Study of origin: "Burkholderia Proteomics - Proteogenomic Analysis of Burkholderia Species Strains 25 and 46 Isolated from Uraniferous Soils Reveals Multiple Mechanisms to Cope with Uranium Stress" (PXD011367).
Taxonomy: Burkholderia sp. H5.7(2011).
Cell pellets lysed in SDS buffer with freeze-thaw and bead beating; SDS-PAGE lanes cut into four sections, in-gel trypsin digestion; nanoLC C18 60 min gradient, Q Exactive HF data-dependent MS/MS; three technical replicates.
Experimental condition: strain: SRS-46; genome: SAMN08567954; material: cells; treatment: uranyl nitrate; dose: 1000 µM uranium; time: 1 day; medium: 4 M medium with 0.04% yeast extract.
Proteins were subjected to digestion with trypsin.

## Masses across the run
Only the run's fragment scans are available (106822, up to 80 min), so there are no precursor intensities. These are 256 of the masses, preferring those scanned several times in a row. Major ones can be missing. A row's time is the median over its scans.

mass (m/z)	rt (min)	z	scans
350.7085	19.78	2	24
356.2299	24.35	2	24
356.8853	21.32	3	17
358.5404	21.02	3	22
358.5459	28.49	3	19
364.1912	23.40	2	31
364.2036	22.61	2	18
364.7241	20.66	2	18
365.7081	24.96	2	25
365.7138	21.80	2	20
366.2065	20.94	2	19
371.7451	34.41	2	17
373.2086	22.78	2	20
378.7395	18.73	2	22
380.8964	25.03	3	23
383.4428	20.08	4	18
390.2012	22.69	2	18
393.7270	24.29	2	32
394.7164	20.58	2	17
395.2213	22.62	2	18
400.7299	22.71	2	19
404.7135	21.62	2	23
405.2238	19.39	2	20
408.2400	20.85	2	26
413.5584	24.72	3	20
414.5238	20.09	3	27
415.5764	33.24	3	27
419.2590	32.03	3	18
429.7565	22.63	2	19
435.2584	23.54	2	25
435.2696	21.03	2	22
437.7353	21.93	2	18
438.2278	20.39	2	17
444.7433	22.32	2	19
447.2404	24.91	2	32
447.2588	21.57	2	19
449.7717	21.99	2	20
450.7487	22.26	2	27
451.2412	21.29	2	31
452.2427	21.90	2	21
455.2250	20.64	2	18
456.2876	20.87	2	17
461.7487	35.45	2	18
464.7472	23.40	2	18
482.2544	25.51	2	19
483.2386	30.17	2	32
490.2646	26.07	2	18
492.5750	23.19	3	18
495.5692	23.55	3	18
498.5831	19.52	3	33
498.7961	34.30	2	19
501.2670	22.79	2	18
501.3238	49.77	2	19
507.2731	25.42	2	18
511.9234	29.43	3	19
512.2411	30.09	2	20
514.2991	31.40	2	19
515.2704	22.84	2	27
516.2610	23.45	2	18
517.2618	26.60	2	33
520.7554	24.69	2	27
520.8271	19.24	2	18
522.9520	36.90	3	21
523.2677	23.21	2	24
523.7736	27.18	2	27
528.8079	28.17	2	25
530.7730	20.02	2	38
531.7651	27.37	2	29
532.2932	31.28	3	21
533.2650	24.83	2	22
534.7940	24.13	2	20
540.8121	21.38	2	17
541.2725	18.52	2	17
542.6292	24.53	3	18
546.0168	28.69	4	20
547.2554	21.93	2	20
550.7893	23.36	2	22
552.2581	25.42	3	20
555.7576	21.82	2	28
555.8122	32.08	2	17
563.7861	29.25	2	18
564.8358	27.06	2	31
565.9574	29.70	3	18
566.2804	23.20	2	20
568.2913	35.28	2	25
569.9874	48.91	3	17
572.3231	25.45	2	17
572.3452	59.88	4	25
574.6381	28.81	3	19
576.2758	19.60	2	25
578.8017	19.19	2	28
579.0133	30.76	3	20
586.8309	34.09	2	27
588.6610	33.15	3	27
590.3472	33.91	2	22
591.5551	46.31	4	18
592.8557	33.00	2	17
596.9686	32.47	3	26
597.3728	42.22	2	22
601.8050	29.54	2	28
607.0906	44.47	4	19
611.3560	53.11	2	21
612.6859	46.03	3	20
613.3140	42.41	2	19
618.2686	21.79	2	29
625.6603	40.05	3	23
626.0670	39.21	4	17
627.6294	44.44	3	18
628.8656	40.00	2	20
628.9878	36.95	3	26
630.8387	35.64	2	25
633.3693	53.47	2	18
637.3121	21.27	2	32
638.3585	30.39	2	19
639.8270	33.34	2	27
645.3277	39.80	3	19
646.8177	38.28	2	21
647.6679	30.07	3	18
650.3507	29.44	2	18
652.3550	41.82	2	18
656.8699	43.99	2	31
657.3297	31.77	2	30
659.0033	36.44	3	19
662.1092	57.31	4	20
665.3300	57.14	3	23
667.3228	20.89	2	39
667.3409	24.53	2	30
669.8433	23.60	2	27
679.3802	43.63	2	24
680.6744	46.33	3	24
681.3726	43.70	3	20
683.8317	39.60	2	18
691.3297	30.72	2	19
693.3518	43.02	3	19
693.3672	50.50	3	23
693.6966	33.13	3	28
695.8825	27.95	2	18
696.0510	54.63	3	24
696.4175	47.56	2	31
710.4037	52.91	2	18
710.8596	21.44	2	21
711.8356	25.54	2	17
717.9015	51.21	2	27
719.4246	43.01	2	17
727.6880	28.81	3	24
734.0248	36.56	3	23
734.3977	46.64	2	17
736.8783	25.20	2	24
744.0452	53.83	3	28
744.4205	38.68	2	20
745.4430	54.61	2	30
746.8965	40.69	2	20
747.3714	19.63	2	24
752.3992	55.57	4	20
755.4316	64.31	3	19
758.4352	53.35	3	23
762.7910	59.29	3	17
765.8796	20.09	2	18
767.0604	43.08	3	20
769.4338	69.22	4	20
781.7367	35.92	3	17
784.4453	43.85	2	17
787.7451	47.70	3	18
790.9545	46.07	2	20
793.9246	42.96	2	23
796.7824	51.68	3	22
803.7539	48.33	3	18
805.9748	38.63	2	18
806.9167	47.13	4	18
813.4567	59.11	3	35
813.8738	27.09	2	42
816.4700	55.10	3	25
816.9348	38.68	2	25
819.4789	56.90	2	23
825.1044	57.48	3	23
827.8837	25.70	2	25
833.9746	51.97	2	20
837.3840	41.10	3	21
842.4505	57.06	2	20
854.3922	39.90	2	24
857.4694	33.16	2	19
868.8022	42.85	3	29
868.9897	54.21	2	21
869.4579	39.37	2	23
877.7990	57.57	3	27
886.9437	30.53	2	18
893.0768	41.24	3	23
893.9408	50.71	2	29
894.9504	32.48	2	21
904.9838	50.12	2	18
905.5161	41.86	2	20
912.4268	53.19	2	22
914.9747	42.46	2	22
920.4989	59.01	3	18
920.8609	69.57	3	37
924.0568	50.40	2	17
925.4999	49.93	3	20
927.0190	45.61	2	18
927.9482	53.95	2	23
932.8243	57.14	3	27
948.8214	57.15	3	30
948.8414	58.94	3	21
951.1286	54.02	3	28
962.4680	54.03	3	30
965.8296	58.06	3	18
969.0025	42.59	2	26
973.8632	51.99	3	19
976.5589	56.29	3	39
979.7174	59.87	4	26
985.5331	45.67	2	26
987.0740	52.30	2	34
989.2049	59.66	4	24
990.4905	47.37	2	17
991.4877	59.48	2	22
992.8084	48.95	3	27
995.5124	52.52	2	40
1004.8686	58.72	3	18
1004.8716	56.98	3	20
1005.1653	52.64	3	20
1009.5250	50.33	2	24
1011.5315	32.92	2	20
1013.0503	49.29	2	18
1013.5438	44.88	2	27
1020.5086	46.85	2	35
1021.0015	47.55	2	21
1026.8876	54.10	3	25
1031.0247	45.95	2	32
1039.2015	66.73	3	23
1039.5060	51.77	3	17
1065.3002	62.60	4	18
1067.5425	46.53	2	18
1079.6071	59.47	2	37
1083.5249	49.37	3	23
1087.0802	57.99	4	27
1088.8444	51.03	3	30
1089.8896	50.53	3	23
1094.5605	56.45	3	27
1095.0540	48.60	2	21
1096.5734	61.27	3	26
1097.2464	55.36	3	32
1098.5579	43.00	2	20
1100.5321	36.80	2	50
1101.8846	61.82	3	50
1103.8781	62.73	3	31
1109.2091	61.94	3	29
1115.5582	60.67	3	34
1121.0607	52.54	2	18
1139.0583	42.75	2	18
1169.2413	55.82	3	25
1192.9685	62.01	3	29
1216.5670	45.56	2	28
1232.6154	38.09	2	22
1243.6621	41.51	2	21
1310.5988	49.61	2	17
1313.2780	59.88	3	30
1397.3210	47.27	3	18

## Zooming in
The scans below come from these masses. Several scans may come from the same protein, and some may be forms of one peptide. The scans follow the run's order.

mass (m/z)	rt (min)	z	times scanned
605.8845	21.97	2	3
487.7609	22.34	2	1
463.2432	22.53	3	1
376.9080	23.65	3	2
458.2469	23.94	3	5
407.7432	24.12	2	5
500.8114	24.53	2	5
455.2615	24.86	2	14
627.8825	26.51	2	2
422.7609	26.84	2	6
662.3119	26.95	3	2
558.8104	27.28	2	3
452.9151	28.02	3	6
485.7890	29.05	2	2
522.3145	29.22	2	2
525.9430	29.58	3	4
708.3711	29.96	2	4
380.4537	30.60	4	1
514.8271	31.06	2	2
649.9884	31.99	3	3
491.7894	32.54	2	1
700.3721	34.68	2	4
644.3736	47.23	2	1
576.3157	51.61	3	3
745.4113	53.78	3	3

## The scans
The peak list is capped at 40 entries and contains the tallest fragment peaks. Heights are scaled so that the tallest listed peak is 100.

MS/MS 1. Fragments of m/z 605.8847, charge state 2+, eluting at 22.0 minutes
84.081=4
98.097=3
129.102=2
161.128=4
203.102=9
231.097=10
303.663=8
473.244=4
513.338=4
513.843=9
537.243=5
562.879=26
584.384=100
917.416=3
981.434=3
Peak annotations: none
Hits: none found

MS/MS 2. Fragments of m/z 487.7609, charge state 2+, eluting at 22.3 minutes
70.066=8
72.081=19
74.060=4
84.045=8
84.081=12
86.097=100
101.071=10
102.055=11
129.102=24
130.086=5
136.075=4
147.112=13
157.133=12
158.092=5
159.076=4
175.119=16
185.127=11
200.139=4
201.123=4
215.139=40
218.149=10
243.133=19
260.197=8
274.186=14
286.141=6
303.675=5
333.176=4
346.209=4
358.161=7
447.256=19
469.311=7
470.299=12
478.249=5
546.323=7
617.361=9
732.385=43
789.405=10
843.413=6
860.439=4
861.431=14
Peak annotations: 147.112 is y1 | 218.149 is y2 | 346.209 is y3 | 447.256 is y4 | 546.323 is y5 | 617.361 is y6 | 732.385 is y7 | 861.431 is y8 | 243.133 is b2 | 358.161 is b3 | 129.102 is y1-H2O | 130.086 is y1-NH3 | 200.139 is y2-H2O | 201.123 is y2-NH3 | 843.413 is y8-H2O | 215.139 is a2 | 286.141 is internal DAV | 72.081 is immonium V | 74.060 is immonium T | 84.045 is immonium E-H2O | 84.081 is immonium K-NH3 | 86.097 is immonium L/I | 101.071 is immonium Q | 102.055 is immonium E
Hits: {"LEDAVTQAK": 0.99}
Protein: DUF1840 domain-containing protein (DF015_03105, A0A105IHK9, Burkholderia ubonensis)

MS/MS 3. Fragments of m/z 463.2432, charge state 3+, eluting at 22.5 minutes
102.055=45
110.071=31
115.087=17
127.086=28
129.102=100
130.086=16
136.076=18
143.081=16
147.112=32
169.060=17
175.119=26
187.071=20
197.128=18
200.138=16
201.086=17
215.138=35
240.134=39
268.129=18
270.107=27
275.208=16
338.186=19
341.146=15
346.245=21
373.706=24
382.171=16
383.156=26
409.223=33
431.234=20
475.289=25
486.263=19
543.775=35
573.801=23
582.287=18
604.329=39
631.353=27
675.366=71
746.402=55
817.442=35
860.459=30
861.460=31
Peak annotations: 175.119 is y1 | 631.353 is y5 | 860.459 is y7 | 215.138 is a2 | 102.055 is immonium E | 861.460 is y7 M+1
Hits: {"LEDAVTQAKQER": 0.90}
Protein: DUF1840 domain-containing protein (DF015_03105, A0A105IHK9, Burkholderia ubonensis)

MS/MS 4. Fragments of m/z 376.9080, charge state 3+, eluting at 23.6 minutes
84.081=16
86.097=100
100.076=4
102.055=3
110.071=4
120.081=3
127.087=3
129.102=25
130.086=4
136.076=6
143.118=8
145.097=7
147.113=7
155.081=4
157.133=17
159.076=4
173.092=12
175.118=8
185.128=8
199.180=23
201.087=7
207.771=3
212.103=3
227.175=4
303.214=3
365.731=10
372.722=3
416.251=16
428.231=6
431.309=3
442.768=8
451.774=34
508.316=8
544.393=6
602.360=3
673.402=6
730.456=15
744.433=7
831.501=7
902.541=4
Peak annotations: 147.113 is y1 | 303.214 is y2 | 431.309 is y3 | 544.393 is y4 | 730.456 is y6 | 365.731 is y6^2 | 831.501 is y7 | 416.251 is y7^2 | 902.541 is y8 | 451.774 is y8^2 | 508.316 is y9^2 | 227.175 is b2 | 129.102 is y1-H2O | 130.086 is y1-NH3 | 442.768 is y8-H2O^2 | 199.180 is a2 | 145.097 is internal AT-CO | 155.081 is internal AT-H2O | 157.133 is internal IA-CO | 159.076 is internal TG | 173.092 is internal AT | 185.128 is internal IA | 84.081 is immonium K-NH3 | 86.097 is immonium L/I | 102.055 is immonium E
Hits: {"IIATGELKRK": 0.99}
Protein: Large ribosomal subunit protein uL15 (rplO, A0A118HJP9, Burkholderia ubonensis)

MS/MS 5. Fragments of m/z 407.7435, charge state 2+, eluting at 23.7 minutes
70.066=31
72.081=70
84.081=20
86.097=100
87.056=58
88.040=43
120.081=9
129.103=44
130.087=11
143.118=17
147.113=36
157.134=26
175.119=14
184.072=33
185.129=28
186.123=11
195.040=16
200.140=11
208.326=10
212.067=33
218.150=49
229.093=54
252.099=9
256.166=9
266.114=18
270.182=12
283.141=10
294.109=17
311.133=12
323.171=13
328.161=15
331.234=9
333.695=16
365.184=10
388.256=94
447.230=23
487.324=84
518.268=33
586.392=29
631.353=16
Peak annotations: 147.113 is y1 | 218.150 is y2 | 331.234 is y3 | 388.256 is y4 | 487.324 is y5 | 586.392 is y6 | 229.093 is b2 | 328.161 is b3 | 129.103 is y1-H2O | 130.087 is y1-NH3 | 200.140 is y2-H2O | 212.067 is b2-NH3 | 311.133 is b3-NH3 | 87.056 is a1 | 157.134 is internal LA-CO | 185.129 is internal LA | 256.166 is internal VVG | 270.182 is internal VGL | 72.081 is immonium V | 84.081 is immonium K-NH3 | 86.097 is immonium L/I
Hits: {"NNVVGLAK": 0.99}
Protein: Hydrolase (C5615_26385, A0A2S8II68, Burkholderia cepacia)

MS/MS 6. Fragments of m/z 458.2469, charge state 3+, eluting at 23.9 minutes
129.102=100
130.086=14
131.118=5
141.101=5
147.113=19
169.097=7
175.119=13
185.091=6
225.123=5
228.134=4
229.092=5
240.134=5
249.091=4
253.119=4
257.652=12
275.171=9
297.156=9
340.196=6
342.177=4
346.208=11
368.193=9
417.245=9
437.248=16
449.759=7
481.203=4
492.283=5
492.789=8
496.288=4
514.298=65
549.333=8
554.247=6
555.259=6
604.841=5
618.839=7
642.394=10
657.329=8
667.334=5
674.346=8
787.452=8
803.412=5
Peak annotations: 147.113 is y1 | 275.171 is y3 | 346.208 is y4 | 417.245 is y5 | 514.298 is y6 | 257.652 is y6^2 | 642.394 is y7 | 492.283 is y10^2 | 129.102 is y1-H2O | 130.086 is y1-NH3 | 249.091 is a2 | 240.134 is internal PAA | 297.156 is internal PAAG | 342.177 is internal LNN | 368.193 is internal PAAGA
Hits: {"M[Oxidation]ELNNLKPAAGAK": 0.99}
Protein: Large ribosomal subunit protein uL15 (rplO, A0A118HJP9, Burkholderia ubonensis)

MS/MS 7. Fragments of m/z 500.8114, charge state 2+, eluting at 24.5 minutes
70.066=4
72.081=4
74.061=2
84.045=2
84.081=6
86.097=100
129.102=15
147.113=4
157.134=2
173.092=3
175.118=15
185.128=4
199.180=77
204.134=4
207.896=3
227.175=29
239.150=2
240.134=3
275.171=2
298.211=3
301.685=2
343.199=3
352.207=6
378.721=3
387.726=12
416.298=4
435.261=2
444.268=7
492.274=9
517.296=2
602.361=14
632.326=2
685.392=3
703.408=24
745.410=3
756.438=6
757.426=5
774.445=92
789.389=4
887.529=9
Relative to scan 4, the neutral mass is about 128.09 Da lighter. The peaks in common include that scan's b2. Shifted by that mass, divided by the ion's charge: that scan's y2 to 175.118 (y1 here), y4 to 416.298 (y3 here), y6 to 602.361 (y5 here), y6^2 to 301.685 (y5^2 here), y7 to 703.408 (y6 here).
Peak annotations: 175.118 is y1 | 416.298 is y3 | 602.361 is y5 | 301.685 is y5^2 | 703.408 is y6 | 352.207 is y6^2 | 774.445 is y7 | 387.726 is y7^2 | 887.529 is y8 | 444.268 is y8^2 | 227.175 is b2 | 298.211 is b3 | 685.392 is y6-H2O | 343.199 is y6-H2O^2 | 756.438 is y7-H2O | 757.426 is y7-NH3 | 378.721 is y7-H2O^2 | 435.261 is y8-H2O^2 | 199.180 is a2 | 157.134 is internal IA-CO | 173.092 is internal AT | 185.128 is internal IA | 74.061 is immonium T | 84.045 is immonium E-H2O | 84.081 is immonium K-NH3 | 86.097 is immonium L/I
Hits: {"IIATGELKR": 0.99}
Protein: Large ribosomal subunit protein uL15 (rplO, A0A118HJP9, Burkholderia ubonensis)

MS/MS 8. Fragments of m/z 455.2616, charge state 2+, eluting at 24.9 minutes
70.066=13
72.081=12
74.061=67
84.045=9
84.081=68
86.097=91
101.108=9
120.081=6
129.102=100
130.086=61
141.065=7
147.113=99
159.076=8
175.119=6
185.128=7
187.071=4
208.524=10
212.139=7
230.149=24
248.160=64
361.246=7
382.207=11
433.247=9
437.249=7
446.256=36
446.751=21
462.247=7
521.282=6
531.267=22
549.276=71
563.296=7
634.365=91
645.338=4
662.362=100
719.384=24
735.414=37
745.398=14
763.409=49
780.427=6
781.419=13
Peak annotations: 147.113 is y1 | 248.160 is y2 | 361.246 is y3 | 462.247 is b4 | 549.276 is b5 | 662.362 is b6 | 763.409 is b7 | 382.207 is b7^2 | 129.102 is y1-H2O | 130.086 is y1-NH3 | 230.149 is y2-H2O | 531.267 is b5-H2O | 645.338 is b6-NH3 | 745.398 is b7-H2O | 521.282 is a5 | 634.365 is a6 | 735.414 is a7 | 446.256 is precursor-H2O^2 | 446.751 is precursor-NH3^2 | 74.061 is immonium T | 84.081 is immonium K-NH3 | 86.097 is immonium L/I | 101.108 is immonium K | 120.081 is immonium F
Hits: {"RGFTSLTK": 0.99}
Protein: Large ribosomal subunit protein uL15 (rplO, A0A118HJP9, Burkholderia ubonensis)

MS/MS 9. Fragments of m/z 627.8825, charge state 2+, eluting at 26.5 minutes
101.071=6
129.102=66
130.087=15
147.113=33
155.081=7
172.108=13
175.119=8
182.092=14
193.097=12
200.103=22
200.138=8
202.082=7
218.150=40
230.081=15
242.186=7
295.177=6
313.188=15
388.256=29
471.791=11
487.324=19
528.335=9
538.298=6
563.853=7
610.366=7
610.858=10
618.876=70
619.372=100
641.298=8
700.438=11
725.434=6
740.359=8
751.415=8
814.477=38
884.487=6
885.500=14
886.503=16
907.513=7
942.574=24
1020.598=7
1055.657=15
Against scan 5, this peptide measures about 440.28 Da heavier. Shared peaks include scan 5's y1, y2, y4 and y5.
Peak annotations: 147.113 is y1 | 218.150 is y2 | 388.256 is y4 | 487.324 is y5 | 700.438 is y7 | 814.477 is y8 | 942.574 is y9 | 471.791 is y9^2 | 1055.657 is y10 | 528.335 is y10^2 | 563.853 is y11^2 | 200.103 is b2 | 313.188 is b3 | 129.102 is y1-H2O | 130.087 is y1-NH3 | 200.138 is y2-H2O | 182.092 is b2-H2O | 295.177 is b3-H2O | 538.298 is b5-NH3 | 751.415 is b7-NH3 | 101.071 is a1 | 172.108 is a2 | 618.876 is precursor-H2O^2 | 619.372 is precursor-NH3^2 | 242.186 is internal LK
Hits: {"QALKNNVVGLAK": 0.99}
Protein: Hydrolase (C5615_26385, A0A2S8II68, Burkholderia cepacia)

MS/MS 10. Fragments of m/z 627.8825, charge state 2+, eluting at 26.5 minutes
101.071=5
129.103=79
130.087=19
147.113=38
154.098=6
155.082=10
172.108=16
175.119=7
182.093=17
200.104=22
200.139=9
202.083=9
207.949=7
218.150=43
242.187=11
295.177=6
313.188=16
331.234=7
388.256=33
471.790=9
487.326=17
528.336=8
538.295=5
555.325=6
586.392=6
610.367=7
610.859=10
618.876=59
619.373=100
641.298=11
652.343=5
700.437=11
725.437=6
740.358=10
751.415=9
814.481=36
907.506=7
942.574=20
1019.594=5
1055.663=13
Same precursor as scan 9 and at about the same time. The peaks in common include that scan's y4, y5, y7, y8, y9, y9^2, y10 and y10^2.
Peak annotations: 147.113 is y1 | 218.150 is y2 | 331.234 is y3 | 388.256 is y4 | 487.326 is y5 | 586.392 is y6 | 700.437 is y7 | 814.481 is y8 | 942.574 is y9 | 471.790 is y9^2 | 1055.663 is y10 | 528.336 is y10^2 | 200.104 is b2 | 313.188 is b3 | 555.325 is b5 | 129.103 is y1-H2O | 130.087 is y1-NH3 | 200.139 is y2-H2O | 182.093 is b2-H2O | 295.177 is b3-H2O | 538.295 is b5-NH3 | 652.343 is b6-NH3 | 751.415 is b7-NH3 | 907.506 is b9-NH3 | 1019.594 is b10-H2O | 101.071 is a1 | 172.108 is a2 | 618.876 is precursor-H2O^2 | 619.373 is precursor-NH3^2 | 242.187 is internal LK
Hits: {"QALKNNVVGLAK": 0.99}
Protein: Hydrolase (C5615_26385, A0A2S8II68, Burkholderia cepacia)

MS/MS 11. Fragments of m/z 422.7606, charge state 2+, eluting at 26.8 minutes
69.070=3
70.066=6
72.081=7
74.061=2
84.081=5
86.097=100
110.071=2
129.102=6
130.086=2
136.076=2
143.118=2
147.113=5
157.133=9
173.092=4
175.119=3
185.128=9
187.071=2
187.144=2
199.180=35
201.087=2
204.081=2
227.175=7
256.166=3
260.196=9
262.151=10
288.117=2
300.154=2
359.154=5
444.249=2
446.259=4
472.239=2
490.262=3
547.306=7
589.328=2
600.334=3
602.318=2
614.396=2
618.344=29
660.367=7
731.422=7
Compared with scan 7, this peptide measures about 156.10 Da lighter. Shared peaks include scan 7's b2. Moved by the same mass: scan 7's y3 to 260.196 (y2 here), y5 to 446.259 (y4 here), y6 to 547.306 (y5 here), y7 to 618.344 (y6 here), y8 to 731.422 (y7 here).
Peak annotations: 147.113 is y1 | 260.196 is y2 | 446.259 is y4 | 547.306 is y5 | 618.344 is y6 | 731.422 is y7 | 227.175 is b2 | 129.102 is y1-H2O | 130.086 is y1-NH3 | 600.334 is y6-H2O | 199.180 is a2 | 157.133 is internal IA-CO | 173.092 is internal AT | 185.128 is internal IA | 187.071 is internal GE | 288.117 is internal TGE | 300.154 is internal GEL | 359.154 is internal ATGE | 74.061 is immonium T | 84.081 is immonium K-NH3 | 86.097 is immonium L/I
Hits: {"IIATGELK": 0.99}
Protein: Large ribosomal subunit protein uL15 (rplO, A0A118HJP9, Burkholderia ubonensis)

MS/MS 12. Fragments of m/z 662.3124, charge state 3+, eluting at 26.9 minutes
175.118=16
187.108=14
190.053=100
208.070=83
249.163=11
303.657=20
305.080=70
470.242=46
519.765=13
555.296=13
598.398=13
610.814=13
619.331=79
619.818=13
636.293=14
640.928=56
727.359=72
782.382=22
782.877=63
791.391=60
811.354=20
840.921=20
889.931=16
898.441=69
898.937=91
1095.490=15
Peak annotations: 175.118 is y1 | 470.242 is y8^2 | 555.296 is y10^2 | 619.331 is y11^2 | 727.359 is y13^2 | 791.391 is y14^2 | 840.921 is y15^2 | 898.441 is y16^2 | 190.053 is b1 | 305.080 is b2 | 610.814 is y11-NH3^2 | 782.382 is y14-H2O^2 | 782.877 is y14-NH3^2 | 889.931 is y16-NH3^2 | 898.937 is y16^2 M+1
Hits: {"[Acetyl]-M[Oxidation]DVQTDQAVPSAHDTRR": 0.99}
Protein: Alpha-ketoglutarate permease (BGV66_15350, A0ABD6Q3A5, Burkholderia ubonensis)

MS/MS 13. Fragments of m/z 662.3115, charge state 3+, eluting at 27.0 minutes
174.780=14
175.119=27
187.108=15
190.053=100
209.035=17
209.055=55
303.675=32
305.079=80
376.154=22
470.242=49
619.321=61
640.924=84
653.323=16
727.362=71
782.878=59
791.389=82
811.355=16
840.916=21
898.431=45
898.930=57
The same precursor as scan 12 and at about the same time. Recurring here: scan 12's b2, y1, y8^2, y11^2, y13^2, y14^2, y15^2 and y16^2.
Peak annotations: 175.119 is y1 | 470.242 is y8^2 | 619.321 is y11^2 | 727.362 is y13^2 | 791.389 is y14^2 | 840.916 is y15^2 | 898.431 is y16^2 | 190.053 is b1 | 305.079 is b2 | 782.878 is y14-NH3^2 | 376.154 is a3 | 898.930 is y16^2 M+1
Hits: {"[Acetyl]-M[Oxidation]DVQTDQAVPSAHDTRR": 0.90}
Protein: Alpha-ketoglutarate permease (BGV66_15350, A0ABD6Q3A5, Burkholderia ubonensis)

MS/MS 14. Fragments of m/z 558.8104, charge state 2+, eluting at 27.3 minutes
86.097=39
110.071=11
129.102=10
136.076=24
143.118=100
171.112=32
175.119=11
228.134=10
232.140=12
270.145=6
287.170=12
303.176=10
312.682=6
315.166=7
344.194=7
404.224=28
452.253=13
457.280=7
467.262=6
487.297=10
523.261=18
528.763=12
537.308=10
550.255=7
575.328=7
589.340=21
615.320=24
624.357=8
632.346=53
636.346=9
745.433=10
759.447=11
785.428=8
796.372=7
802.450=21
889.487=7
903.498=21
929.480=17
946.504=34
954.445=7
Peak annotations: 175.119 is y1 | 232.140 is y2 | 303.176 is y3 | 404.224 is y4 | 575.328 is y5 | 632.346 is y6 | 745.433 is y7 | 802.450 is y8 | 889.487 is y9 | 946.504 is y10 | 171.112 is b2 | 228.134 is b3 | 315.166 is b4 | 615.320 is y6-NH3 | 785.428 is y8-NH3 | 929.480 is y10-NH3 | 467.262 is b6-H2O | 143.118 is a2 | 287.170 is a4 | 344.194 is internal K[Carbamyl]TA | 86.097 is immonium L/I
Hits: {"GIGSGLGK[Carbamyl]TAGR": 0.90}
Protein: Large ribosomal subunit protein uL15 (rplO, A0A118HJP9, Burkholderia ubonensis)

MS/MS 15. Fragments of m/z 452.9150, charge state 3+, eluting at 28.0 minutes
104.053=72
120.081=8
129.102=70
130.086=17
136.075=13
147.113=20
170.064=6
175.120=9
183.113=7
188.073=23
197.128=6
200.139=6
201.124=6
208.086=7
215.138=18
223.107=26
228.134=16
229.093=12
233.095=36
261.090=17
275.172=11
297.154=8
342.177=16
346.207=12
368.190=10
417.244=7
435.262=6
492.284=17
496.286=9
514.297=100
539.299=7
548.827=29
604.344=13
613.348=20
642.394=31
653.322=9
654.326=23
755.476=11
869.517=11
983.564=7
Compared with scan 6, the neutral mass is about 16.00 Da lighter. Recurring here: scan 6's y1, y3, y4, y5, y6, y7 and y10^2.
Peak annotations: 147.113 is y1 | 275.172 is y3 | 346.207 is y4 | 417.244 is y5 | 514.297 is y6 | 642.394 is y7 | 755.476 is y8 | 869.517 is y9 | 435.262 is y9^2 | 983.564 is y10 | 492.284 is y10^2 | 548.827 is y11^2 | 613.348 is y12^2 | 261.090 is b2 | 129.102 is y1-H2O | 130.086 is y1-NH3 | 200.139 is y2-H2O | 201.124 is y2-NH3 | 604.344 is y12-H2O^2 | 233.095 is a2 | 228.134 is internal LN | 229.093 is internal NN | 297.154 is internal PAAG | 342.177 is internal LNN | 368.190 is internal PAAGA | 104.053 is immonium M
Hits: {"MELNNLKPAAGAK": 0.99}
Protein: Large ribosomal subunit protein uL15 (rplO, A0A118HJP9, Burkholderia ubonensis)

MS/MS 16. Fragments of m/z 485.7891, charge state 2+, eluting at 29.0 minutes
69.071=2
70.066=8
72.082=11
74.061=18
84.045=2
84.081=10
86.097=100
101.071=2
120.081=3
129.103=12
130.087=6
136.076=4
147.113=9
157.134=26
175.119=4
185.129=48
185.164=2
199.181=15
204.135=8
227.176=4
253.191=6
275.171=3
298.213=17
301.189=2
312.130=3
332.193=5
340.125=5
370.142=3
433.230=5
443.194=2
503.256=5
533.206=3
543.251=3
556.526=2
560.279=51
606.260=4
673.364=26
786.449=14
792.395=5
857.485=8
Peak annotations: 147.113 is y1 | 204.135 is y2 | 275.171 is y3 | 332.193 is y4 | 857.485 is y10 | 129.103 is y1-H2O | 130.087 is y1-NH3 | 84.081 is immonium K-NH3 | 86.097 is immonium L/I
Hits: {"LGLIGANGAGK": 0.80}
Protein: ABC transporter ATP-binding protein (WT26_07595, A0A1B4PPT9, Burkholderia cepacia), if the peptide is right

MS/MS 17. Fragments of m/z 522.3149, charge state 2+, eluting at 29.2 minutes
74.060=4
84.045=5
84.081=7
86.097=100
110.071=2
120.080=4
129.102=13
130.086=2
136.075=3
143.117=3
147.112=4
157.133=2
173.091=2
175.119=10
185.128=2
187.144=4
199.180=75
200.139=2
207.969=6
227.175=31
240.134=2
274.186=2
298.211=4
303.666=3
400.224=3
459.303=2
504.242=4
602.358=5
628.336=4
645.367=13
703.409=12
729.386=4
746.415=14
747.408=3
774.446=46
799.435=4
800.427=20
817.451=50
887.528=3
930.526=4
Against scan 7, the neutral mass is about 43.01 Da heavier. The peaks in common include that scan's b2, b3 and y1. Shifted by that mass: scan 7's y3 to 459.303, y5 to 645.367, y6 to 746.415, y7 to 817.451.
Peak annotations: 175.119 is y1 | 459.303 is y3 | 645.367 is y5 | 746.415 is y6 | 817.451 is y7 | 227.175 is b2 | 298.211 is b3 | 628.336 is y5-NH3 | 729.386 is y6-NH3 | 799.435 is y7-H2O | 800.427 is y7-NH3 | 400.224 is y7-H2O^2 | 199.180 is a2 | 157.133 is internal IA-CO | 173.091 is internal AT | 185.128 is internal IA | 74.060 is immonium T | 84.045 is immonium E-H2O | 86.097 is immonium L/I
Hits: {"IIATGELK[Carbamyl]R": 0.90}
Protein: Large ribosomal subunit protein uL15 (rplO, A0A118HJP9, Burkholderia ubonensis)

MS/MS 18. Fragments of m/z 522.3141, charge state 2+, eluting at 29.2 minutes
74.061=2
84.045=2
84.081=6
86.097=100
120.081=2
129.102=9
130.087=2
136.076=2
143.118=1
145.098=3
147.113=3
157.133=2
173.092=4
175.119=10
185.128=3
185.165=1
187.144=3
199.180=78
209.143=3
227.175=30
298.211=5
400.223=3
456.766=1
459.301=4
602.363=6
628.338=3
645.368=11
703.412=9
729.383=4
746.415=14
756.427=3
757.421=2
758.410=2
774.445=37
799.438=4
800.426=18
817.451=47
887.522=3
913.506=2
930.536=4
The same precursor as scan 17 and at about the same time. Shared peaks include scan 17's b2, b3, y1, y3, y5, y6 and y7.
Peak annotations: 175.119 is y1 | 459.301 is y3 | 645.368 is y5 | 746.415 is y6 | 817.451 is y7 | 930.536 is y8 | 227.175 is b2 | 298.211 is b3 | 628.338 is y5-NH3 | 729.383 is y6-NH3 | 799.438 is y7-H2O | 800.426 is y7-NH3 | 400.223 is y7-H2O^2 | 913.506 is y8-NH3 | 456.766 is y8-H2O^2 | 199.180 is a2 | 145.098 is internal AT-CO | 157.133 is internal IA-CO | 173.092 is internal AT | 185.128 is internal IA | 74.061 is immonium T | 84.045 is immonium E-H2O | 86.097 is immonium L/I
Hits: {"IIATGELK[Carbamyl]R": 0.90}
Protein: Large ribosomal subunit protein uL15 (rplO, A0A118HJP9, Burkholderia ubonensis)

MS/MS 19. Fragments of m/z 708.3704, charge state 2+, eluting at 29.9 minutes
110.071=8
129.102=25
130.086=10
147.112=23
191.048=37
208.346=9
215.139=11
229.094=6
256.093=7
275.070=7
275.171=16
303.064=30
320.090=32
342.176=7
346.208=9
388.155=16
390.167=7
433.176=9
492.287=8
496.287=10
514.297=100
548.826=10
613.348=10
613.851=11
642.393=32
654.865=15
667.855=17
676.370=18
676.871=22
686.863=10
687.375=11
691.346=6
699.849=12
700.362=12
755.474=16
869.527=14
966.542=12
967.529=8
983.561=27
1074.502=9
Against scan 6, this peptide measures about 43.01 Da heavier. Shared peaks include scan 6's y1, y3, y4, y6, y7 and y10^2.
Peak annotations: 147.112 is y1 | 275.171 is y3 | 346.208 is y4 | 514.297 is y6 | 642.393 is y7 | 755.474 is y8 | 869.527 is y9 | 983.561 is y10 | 492.287 is y10^2 | 548.826 is y11^2 | 613.348 is y12^2 | 191.048 is b1 | 320.090 is b2 | 433.176 is b3 | 129.102 is y1-H2O | 130.086 is y1-NH3 | 966.542 is y10-NH3 | 256.093 is b2-CH4SO | 676.370 is precursor-CH4SO^2 | 699.849 is precursor-NH3^2 | 229.094 is internal NN | 342.176 is internal LNN | 613.851 is y12^2 M+1 | 676.871 is precursor-CH4SO^2 M+1
Hits: {"[Carbamyl]-M[Oxidation]ELNNLKPAAGAK": 0.90}
Protein: Large ribosomal subunit protein uL15 (rplO, A0A118HJP9, Burkholderia ubonensis)

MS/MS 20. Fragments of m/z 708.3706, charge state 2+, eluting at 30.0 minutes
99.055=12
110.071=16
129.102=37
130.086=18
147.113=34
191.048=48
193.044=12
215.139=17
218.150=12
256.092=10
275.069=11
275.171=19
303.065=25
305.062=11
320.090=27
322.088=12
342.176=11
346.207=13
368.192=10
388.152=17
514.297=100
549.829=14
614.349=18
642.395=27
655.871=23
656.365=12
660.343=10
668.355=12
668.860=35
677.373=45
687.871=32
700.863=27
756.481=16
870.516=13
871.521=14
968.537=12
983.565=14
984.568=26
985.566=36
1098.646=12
The same precursor as scan 19 and at about the same time. The peaks in common include scan 19's b1, b2, y1, y3, y4, y6, y7 and y10.
Peak annotations: 147.113 is y1 | 218.150 is y2 | 275.171 is y3 | 346.207 is y4 | 514.297 is y6 | 642.395 is y7 | 983.565 is y10 | 191.048 is b1 | 320.090 is b2 | 129.102 is y1-H2O | 130.086 is y1-NH3 | 256.092 is b2-CH4SO | 342.176 is internal LNN | 368.192 is internal PAAGA
Hits: {"[Carbamyl]-M[Oxidation]ELNNLKPAAGAK": 0.90}
Protein: Large ribosomal subunit protein uL15 (rplO, A0A118HJP9, Burkholderia ubonensis)

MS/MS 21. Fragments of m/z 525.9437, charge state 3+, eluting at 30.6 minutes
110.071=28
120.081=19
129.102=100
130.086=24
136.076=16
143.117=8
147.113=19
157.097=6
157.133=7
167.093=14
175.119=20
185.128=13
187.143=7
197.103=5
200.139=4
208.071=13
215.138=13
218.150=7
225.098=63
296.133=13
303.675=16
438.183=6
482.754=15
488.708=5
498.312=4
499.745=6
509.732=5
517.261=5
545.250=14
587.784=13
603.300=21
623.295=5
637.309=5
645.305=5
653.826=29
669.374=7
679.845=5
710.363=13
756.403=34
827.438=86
Peak annotations: 147.113 is y1 | 218.150 is y2 | 603.300 is y10^2 | 653.826 is y11^2 | 710.363 is y12^2 | 157.097 is b2 | 587.784 is b10^2 | 623.295 is b11^2 | 679.845 is b12^2 | 130.086 is y1-NH3 | 200.139 is y2-H2O | 645.305 is y11-NH3^2 | 129.102 is a2 | 110.071 is immonium H
Hits: {"GVITHDELDH[Carbamidomethyl]AIAK": 0.20, "GVITH[Carbamidomethyl]DELDHAIAK": 0.20, "GVITHDELD[Carbamidomethyl]HAIAK": 0.10, "GVITHDE[Carbamidomethyl]LDHAIAK": 0.10}
The doubt is over which residue is modified.
Protein: DUF1840 domain-containing protein (DF015_03105, A0A105IHK9, Burkholderia ubonensis), if the peptide is right

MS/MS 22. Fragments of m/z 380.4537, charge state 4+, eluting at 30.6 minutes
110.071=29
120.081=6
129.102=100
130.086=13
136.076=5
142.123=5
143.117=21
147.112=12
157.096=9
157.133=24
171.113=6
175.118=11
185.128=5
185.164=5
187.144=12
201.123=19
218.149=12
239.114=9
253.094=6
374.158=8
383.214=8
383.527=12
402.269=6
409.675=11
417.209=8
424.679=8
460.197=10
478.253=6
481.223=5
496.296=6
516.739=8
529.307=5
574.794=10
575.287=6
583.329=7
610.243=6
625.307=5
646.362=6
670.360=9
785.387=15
Peak annotations: 147.112 is y1 | 218.149 is y2 | 402.269 is y4 | 383.527 is y10^3 | 625.307 is y11^2 | 417.209 is y11^3 | 157.096 is b2 | 130.086 is y1-NH3 | 201.123 is y2-NH3 | 129.102 is a2 | 157.133 is internal AI-CO | 185.128 is internal AI | 239.114 is internal TH | 253.094 is internal HD | 110.071 is immonium H
Hits: {"GVITHDELDHAIAK": 0.90}
Protein: DUF1840 domain-containing protein (DF015_03105, A0A105IHK9, Burkholderia ubonensis)

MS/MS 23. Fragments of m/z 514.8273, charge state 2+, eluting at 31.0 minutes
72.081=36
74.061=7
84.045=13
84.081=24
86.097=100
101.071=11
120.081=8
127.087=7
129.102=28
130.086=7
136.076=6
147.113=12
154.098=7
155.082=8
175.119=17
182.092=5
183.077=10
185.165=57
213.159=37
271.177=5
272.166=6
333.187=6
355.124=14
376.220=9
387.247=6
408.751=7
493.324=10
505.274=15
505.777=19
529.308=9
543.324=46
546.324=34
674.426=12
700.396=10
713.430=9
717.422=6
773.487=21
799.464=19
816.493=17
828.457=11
Peak annotations: 147.113 is y1 | 376.220 is y4 | 546.324 is y6 | 717.422 is y7 | 816.493 is y8 | 408.751 is y8^2 | 213.159 is b2 | 129.102 is y1-H2O | 130.086 is y1-NH3 | 700.396 is y7-NH3 | 799.464 is y8-NH3 | 185.165 is a2 | 271.177 is internal VK[Carbamyl] | 72.081 is immonium V | 74.061 is immonium T | 84.081 is immonium K-NH3 | 86.097 is immonium L/I
Hits: {"IVVK[Carbamyl]GLGATK": 0.90}
Protein: Large ribosomal subunit protein uL15 (rplO, A0A118HJP9, Burkholderia ubonensis)

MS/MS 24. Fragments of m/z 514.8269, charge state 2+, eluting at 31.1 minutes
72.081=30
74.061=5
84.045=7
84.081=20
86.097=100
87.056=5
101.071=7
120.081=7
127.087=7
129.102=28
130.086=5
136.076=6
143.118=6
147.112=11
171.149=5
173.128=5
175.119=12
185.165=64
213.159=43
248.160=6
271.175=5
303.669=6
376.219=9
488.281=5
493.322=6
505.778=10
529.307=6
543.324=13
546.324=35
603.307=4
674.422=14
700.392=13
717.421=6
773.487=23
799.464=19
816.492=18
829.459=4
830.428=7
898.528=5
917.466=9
The same precursor as scan 23 and at about the same time. The peaks in common include that scan's b2, y1, y4, y6, y7 and y8.
Peak annotations: 147.112 is y1 | 248.160 is y2 | 376.219 is y4 | 546.324 is y6 | 717.421 is y7 | 816.492 is y8 | 213.159 is b2 | 129.102 is y1-H2O | 130.086 is y1-NH3 | 700.392 is y7-NH3 | 799.464 is y8-NH3 | 898.528 is y9-NH3 | 185.165 is a2 | 271.175 is internal VK[Carbamyl] | 72.081 is immonium V | 74.061 is immonium T | 84.081 is immonium K-NH3 | 86.097 is immonium L/I
Hits: {"IVVK[Carbamyl]GLGATK": 0.90}
Protein: Large ribosomal subunit protein uL15 (rplO, A0A118HJP9, Burkholderia ubonensis)

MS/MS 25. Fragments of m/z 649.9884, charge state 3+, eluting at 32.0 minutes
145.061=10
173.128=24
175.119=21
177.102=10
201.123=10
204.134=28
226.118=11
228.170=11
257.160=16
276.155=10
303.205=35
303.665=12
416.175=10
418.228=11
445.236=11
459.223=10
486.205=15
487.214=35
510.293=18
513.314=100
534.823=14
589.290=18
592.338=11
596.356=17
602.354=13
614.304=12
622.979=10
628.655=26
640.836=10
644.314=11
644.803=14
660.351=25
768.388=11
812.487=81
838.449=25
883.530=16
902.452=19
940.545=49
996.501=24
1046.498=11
Peak annotations: 175.119 is y1 | 513.314 is y4 | 257.160 is y4^2 | 660.351 is y5 | 902.452 is y8 | 145.061 is b2 | 486.205 is b5 | 614.304 is b6 | 1046.498 is b10 | 644.803 is b13^2 | 838.449 is y8-CH4SO | 628.655 is precursor-CH4SO^3 | 644.314 is precursor-NH3^3
Hits: {"SGGFHKVGFEGGQM[Oxidation]PLQR": 0.90}
Protein: Large ribosomal subunit protein uL15 (rplO, A0A118HJP9, Burkholderia ubonensis)

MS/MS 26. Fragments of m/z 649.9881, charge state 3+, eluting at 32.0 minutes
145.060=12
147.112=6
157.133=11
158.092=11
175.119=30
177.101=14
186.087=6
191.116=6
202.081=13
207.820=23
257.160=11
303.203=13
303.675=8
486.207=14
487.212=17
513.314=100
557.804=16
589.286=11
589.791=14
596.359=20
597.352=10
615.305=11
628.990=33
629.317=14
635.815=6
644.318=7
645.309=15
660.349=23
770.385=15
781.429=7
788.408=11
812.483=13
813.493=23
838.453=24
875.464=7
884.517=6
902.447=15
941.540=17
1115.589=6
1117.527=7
The same precursor as scan 25 and at about the same time. Recurring here: scan 25's b2, b5, y1, y4, y4^2, y5 and y8.
Peak annotations: 175.119 is y1 | 513.314 is y4 | 257.160 is y4^2 | 660.349 is y5 | 788.408 is y6 | 902.447 is y8 | 589.791 is y10^2 | 145.060 is b2 | 202.081 is b3 | 486.207 is b5 | 770.385 is b8 | 158.092 is y1-NH3 | 781.429 is y7-CH4SO | 838.453 is y8-CH4SO | 644.318 is precursor-NH3^3 | 186.087 is internal GQ
Hits: {"SGGFHKVGFEGGQM[Oxidation]PLQR": 0.99}
Protein: Large ribosomal subunit protein uL15 (rplO, A0A118HJP9, Burkholderia ubonensis)

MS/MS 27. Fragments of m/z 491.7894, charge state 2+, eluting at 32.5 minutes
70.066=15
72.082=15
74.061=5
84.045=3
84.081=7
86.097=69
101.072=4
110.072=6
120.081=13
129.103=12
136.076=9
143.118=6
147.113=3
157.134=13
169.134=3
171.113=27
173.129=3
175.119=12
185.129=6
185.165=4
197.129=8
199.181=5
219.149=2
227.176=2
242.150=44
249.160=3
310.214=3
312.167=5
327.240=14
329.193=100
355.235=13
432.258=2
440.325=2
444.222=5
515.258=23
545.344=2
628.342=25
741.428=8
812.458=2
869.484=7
Peak annotations: 175.119 is y1 | 329.193 is y3 | 444.222 is y4 | 515.258 is y5 | 628.342 is y6 | 741.428 is y7 | 812.458 is y8 | 869.484 is y9 | 171.113 is b2 | 242.150 is b3 | 355.235 is b4 | 312.167 is y3-NH3 | 143.118 is a2 | 327.240 is a4 | 157.134 is internal AL-CO | 185.129 is internal AL | 199.181 is internal LI-CO | 227.176 is internal LI | 70.066 is immonium P | 86.097 is immonium L/I
Hits: {"IGALIADPGR": 0.99}
Protein: Bacterial regulatory, arsR family protein (DM43_2907, A0AA88Z9M1, Burkholderia cepacia)

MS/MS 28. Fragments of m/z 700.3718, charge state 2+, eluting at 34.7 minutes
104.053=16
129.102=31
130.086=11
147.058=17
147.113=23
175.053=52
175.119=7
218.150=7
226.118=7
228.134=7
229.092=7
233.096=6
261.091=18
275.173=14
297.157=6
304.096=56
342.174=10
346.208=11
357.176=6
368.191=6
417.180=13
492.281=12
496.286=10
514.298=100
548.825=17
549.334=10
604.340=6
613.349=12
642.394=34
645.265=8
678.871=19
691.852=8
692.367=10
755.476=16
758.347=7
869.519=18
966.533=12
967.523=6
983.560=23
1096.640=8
Relative to scan 19, this peptide measures about 16.00 Da lighter. The peaks in common include that scan's y6, y7, y8, y9, y10, y10^2, y11^2 and y12^2. Moved by the same mass: that scan's b1 to 175.053, b2 to 304.096, b3 to 417.180.
Peak annotations: 147.113 is y1 | 218.150 is y2 | 275.173 is y3 | 346.208 is y4 | 514.298 is y6 | 642.394 is y7 | 755.476 is y8 | 869.519 is y9 | 983.560 is y10 | 492.281 is y10^2 | 1096.640 is y11 | 548.825 is y11^2 | 613.349 is y12^2 | 175.053 is b1 | 304.096 is b2 | 417.180 is b3 | 645.265 is b5 | 758.347 is b6 | 129.102 is y1-H2O | 130.086 is y1-NH3 | 966.533 is y10-NH3 | 604.340 is y12-H2O^2 | 147.058 is a1 | 691.852 is precursor-NH3^2 | 228.134 is internal LN | 229.092 is internal NN | 297.157 is internal PAAG | 342.174 is internal LNN | 357.176 is internal ELN | 368.191 is internal PAAGA | 104.053 is immonium M
Hits: {"[Carbamyl]-MELNNLKPAAGAK": 0.90}
Protein: Large ribosomal subunit protein uL15 (rplO, A0A118HJP9, Burkholderia ubonensis)

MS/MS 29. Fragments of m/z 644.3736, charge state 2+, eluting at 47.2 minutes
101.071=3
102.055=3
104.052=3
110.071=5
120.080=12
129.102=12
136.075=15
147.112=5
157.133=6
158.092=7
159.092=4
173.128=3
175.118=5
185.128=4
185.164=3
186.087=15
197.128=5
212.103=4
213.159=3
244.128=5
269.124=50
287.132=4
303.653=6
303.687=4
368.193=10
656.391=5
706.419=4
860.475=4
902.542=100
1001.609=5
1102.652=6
Peak annotations: 175.118 is y1 | 706.419 is y6 | 902.542 is y8 | 1001.609 is y9 | 1102.652 is y10 | 186.087 is b2 | 287.132 is b3 | 269.124 is b3-H2O | 368.193 is b4-H2O | 158.092 is a2 | 157.133 is internal LA-CO | 185.128 is internal LA | 197.128 is internal VP | 120.080 is immonium F
Hits: {"NATVPVFLLASR": 0.90}
Protein: Arginine decarboxylase (DPR02_09455, A0AAQ0JM13, Burkholderia cepacia)

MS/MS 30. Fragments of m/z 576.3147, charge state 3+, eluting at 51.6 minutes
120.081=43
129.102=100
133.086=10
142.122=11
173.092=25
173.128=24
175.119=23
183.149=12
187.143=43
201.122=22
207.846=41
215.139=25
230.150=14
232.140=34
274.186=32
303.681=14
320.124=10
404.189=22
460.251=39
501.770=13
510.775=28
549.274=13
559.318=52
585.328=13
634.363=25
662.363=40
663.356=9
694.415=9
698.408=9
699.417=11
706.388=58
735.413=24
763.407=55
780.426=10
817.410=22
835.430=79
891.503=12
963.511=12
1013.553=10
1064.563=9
Peak annotations: 175.119 is y1 | 274.186 is y2 | 460.251 is y4 | 559.318 is y5 | 706.388 is y6 | 835.430 is y7 | 963.511 is y8 | 1064.563 is y9 | 549.274 is b5 | 662.363 is b6 | 763.407 is b7 | 891.503 is b8 | 510.775 is b9^2 | 817.410 is y7-H2O | 501.770 is b9-H2O^2 | 634.363 is a6 | 735.413 is a7 | 173.128 is internal SL-CO | 187.143 is internal LT-CO | 201.122 is internal SL | 215.139 is internal LT | 230.150 is internal TK | 120.081 is immonium F
Hits: {"RGFTSLTKEFVGEVR selected as M+1": 0.99}
Protein: Large ribosomal subunit protein uL15 (rplO, A0A118HJP9, Burkholderia ubonensis)

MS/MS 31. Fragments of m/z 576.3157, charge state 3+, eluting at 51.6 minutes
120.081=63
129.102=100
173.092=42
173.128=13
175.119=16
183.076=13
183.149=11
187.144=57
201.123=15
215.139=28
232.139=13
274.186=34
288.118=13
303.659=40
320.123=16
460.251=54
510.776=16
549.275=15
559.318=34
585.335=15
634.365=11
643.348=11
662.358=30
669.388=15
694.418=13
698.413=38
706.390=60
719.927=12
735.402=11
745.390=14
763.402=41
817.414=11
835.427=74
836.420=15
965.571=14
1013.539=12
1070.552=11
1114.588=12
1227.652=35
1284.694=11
Peak annotations: 175.119 is y1 | 274.186 is y2 | 460.251 is y4 | 559.318 is y5 | 706.390 is y6 | 835.427 is y7 | 549.275 is b5 | 662.358 is b6 | 763.402 is b7 | 510.776 is b9^2 | 817.414 is y7-H2O | 745.390 is b7-H2O | 634.365 is a6 | 173.128 is internal SL-CO | 187.144 is internal LT-CO | 201.123 is internal SL | 215.139 is internal LT | 120.081 is immonium F
Hits: {"RGFTSLTKEFVGEVR selected as M+1": 0.99}
Protein: Large ribosomal subunit protein uL15 (rplO, A0A118HJP9, Burkholderia ubonensis)

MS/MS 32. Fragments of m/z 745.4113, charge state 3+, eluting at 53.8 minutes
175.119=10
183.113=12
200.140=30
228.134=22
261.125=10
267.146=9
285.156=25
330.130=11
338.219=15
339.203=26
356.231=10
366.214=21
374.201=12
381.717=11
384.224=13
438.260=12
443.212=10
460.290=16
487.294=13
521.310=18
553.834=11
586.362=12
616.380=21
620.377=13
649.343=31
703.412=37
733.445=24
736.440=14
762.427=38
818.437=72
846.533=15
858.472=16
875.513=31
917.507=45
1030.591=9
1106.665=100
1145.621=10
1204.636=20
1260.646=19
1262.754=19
Peak annotations: none
Hits: unassigned
A peptide near this m/z would explain some peaks: QVGVPYIIVFLNK/2 at m/z 745.44, with 228.134 is b2 | 285.156 is b3 | 384.224 is b4 | 521.310 is y4 | 620.377 is y5 | 1106.665 is y9 | 1262.754 is y11

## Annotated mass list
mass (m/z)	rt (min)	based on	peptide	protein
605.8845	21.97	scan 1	no label	-
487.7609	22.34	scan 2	LEDAVTQAK	DUF1840 domain-containing protein (A0A105IHK9)
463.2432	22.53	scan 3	LEDAVTQAKQER	DUF1840 domain-containing protein (A0A105IHK9)
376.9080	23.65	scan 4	IIATGELKRK	rplO
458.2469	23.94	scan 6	M[Oxidation]ELNNLKPAAGAK	rplO
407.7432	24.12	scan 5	NNVVGLAK	Hydrolase (A0A2S8II68)
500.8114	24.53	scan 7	IIATGELKR	rplO
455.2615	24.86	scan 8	RGFTSLTK	rplO
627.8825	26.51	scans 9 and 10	QALKNNVVGLAK	Hydrolase (A0A2S8II68)
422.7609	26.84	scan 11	IIATGELK	rplO
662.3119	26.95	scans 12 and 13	[Acetyl]-M[Oxidation]DVQTDQAVPSAHDTRR	Alpha-ketoglutarate permease (A0ABD6Q3A5)
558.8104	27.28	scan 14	GIGSGLGK[Carbamyl]TAGR	rplO
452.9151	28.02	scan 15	MELNNLKPAAGAK	rplO
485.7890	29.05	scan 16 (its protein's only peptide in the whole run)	LGLIGANGAGK (uncertain)	ABC transporter ATP-binding protein (A0A1B4PPT9), if the peptide is right (rests on one peptide)
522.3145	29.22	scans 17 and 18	IIATGELK[Carbamyl]R	rplO
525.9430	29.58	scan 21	GVITHDELDH[Carbamidomethyl]AIAK (only a guess)	DUF1840 domain-containing protein (A0A105IHK9), if the peptide is right
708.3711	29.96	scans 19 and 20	[Carbamyl]-M[Oxidation]ELNNLKPAAGAK	rplO
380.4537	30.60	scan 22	GVITHDELDHAIAK	DUF1840 domain-containing protein (A0A105IHK9)
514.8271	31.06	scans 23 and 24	IVVK[Carbamyl]GLGATK	rplO
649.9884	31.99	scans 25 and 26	SGGFHKVGFEGGQM[Oxidation]PLQR	rplO
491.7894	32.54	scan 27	IGALIADPGR	Bacterial regulatory, arsR family protein (A0AA88Z9M1)
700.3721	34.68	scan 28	[Carbamyl]-MELNNLKPAAGAK	rplO
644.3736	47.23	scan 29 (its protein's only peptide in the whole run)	NATVPVFLLASR	Arginine decarboxylase (A0AAQ0JM13) (rests on one peptide)
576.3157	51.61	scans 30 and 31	RGFTSLTKEFVGEVR selected as M+1	rplO
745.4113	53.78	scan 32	no label	-

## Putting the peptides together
- Scans 2, 3 and 22: 3 peptides of DUF1840 domain-containing protein (DF015_03105, A0A105IHK9, Burkholderia ubonensis). These scans cover residues 34-59 of its 107 residues. Scan 21 may belong here too.
- Scans 4, 6, 7, 8, 11, 14, 15, 17, 18, 19, 20, 23, 24, 25, 26, 28, 30 and 31: 9 peptides of Large ribosomal subunit protein uL15 (rplO, A0A118HJP9, Burkholderia ubonensis). These scans cover residues 1-13, 22-33, 42-59, 64-78 and 110-129 of its 144 residues.
- Scans 5, 9 and 10: 2 peptides of Hydrolase (C5615_26385, A0A2S8II68, Burkholderia cepacia). These scans cover residues 35-46 of its 228 residues.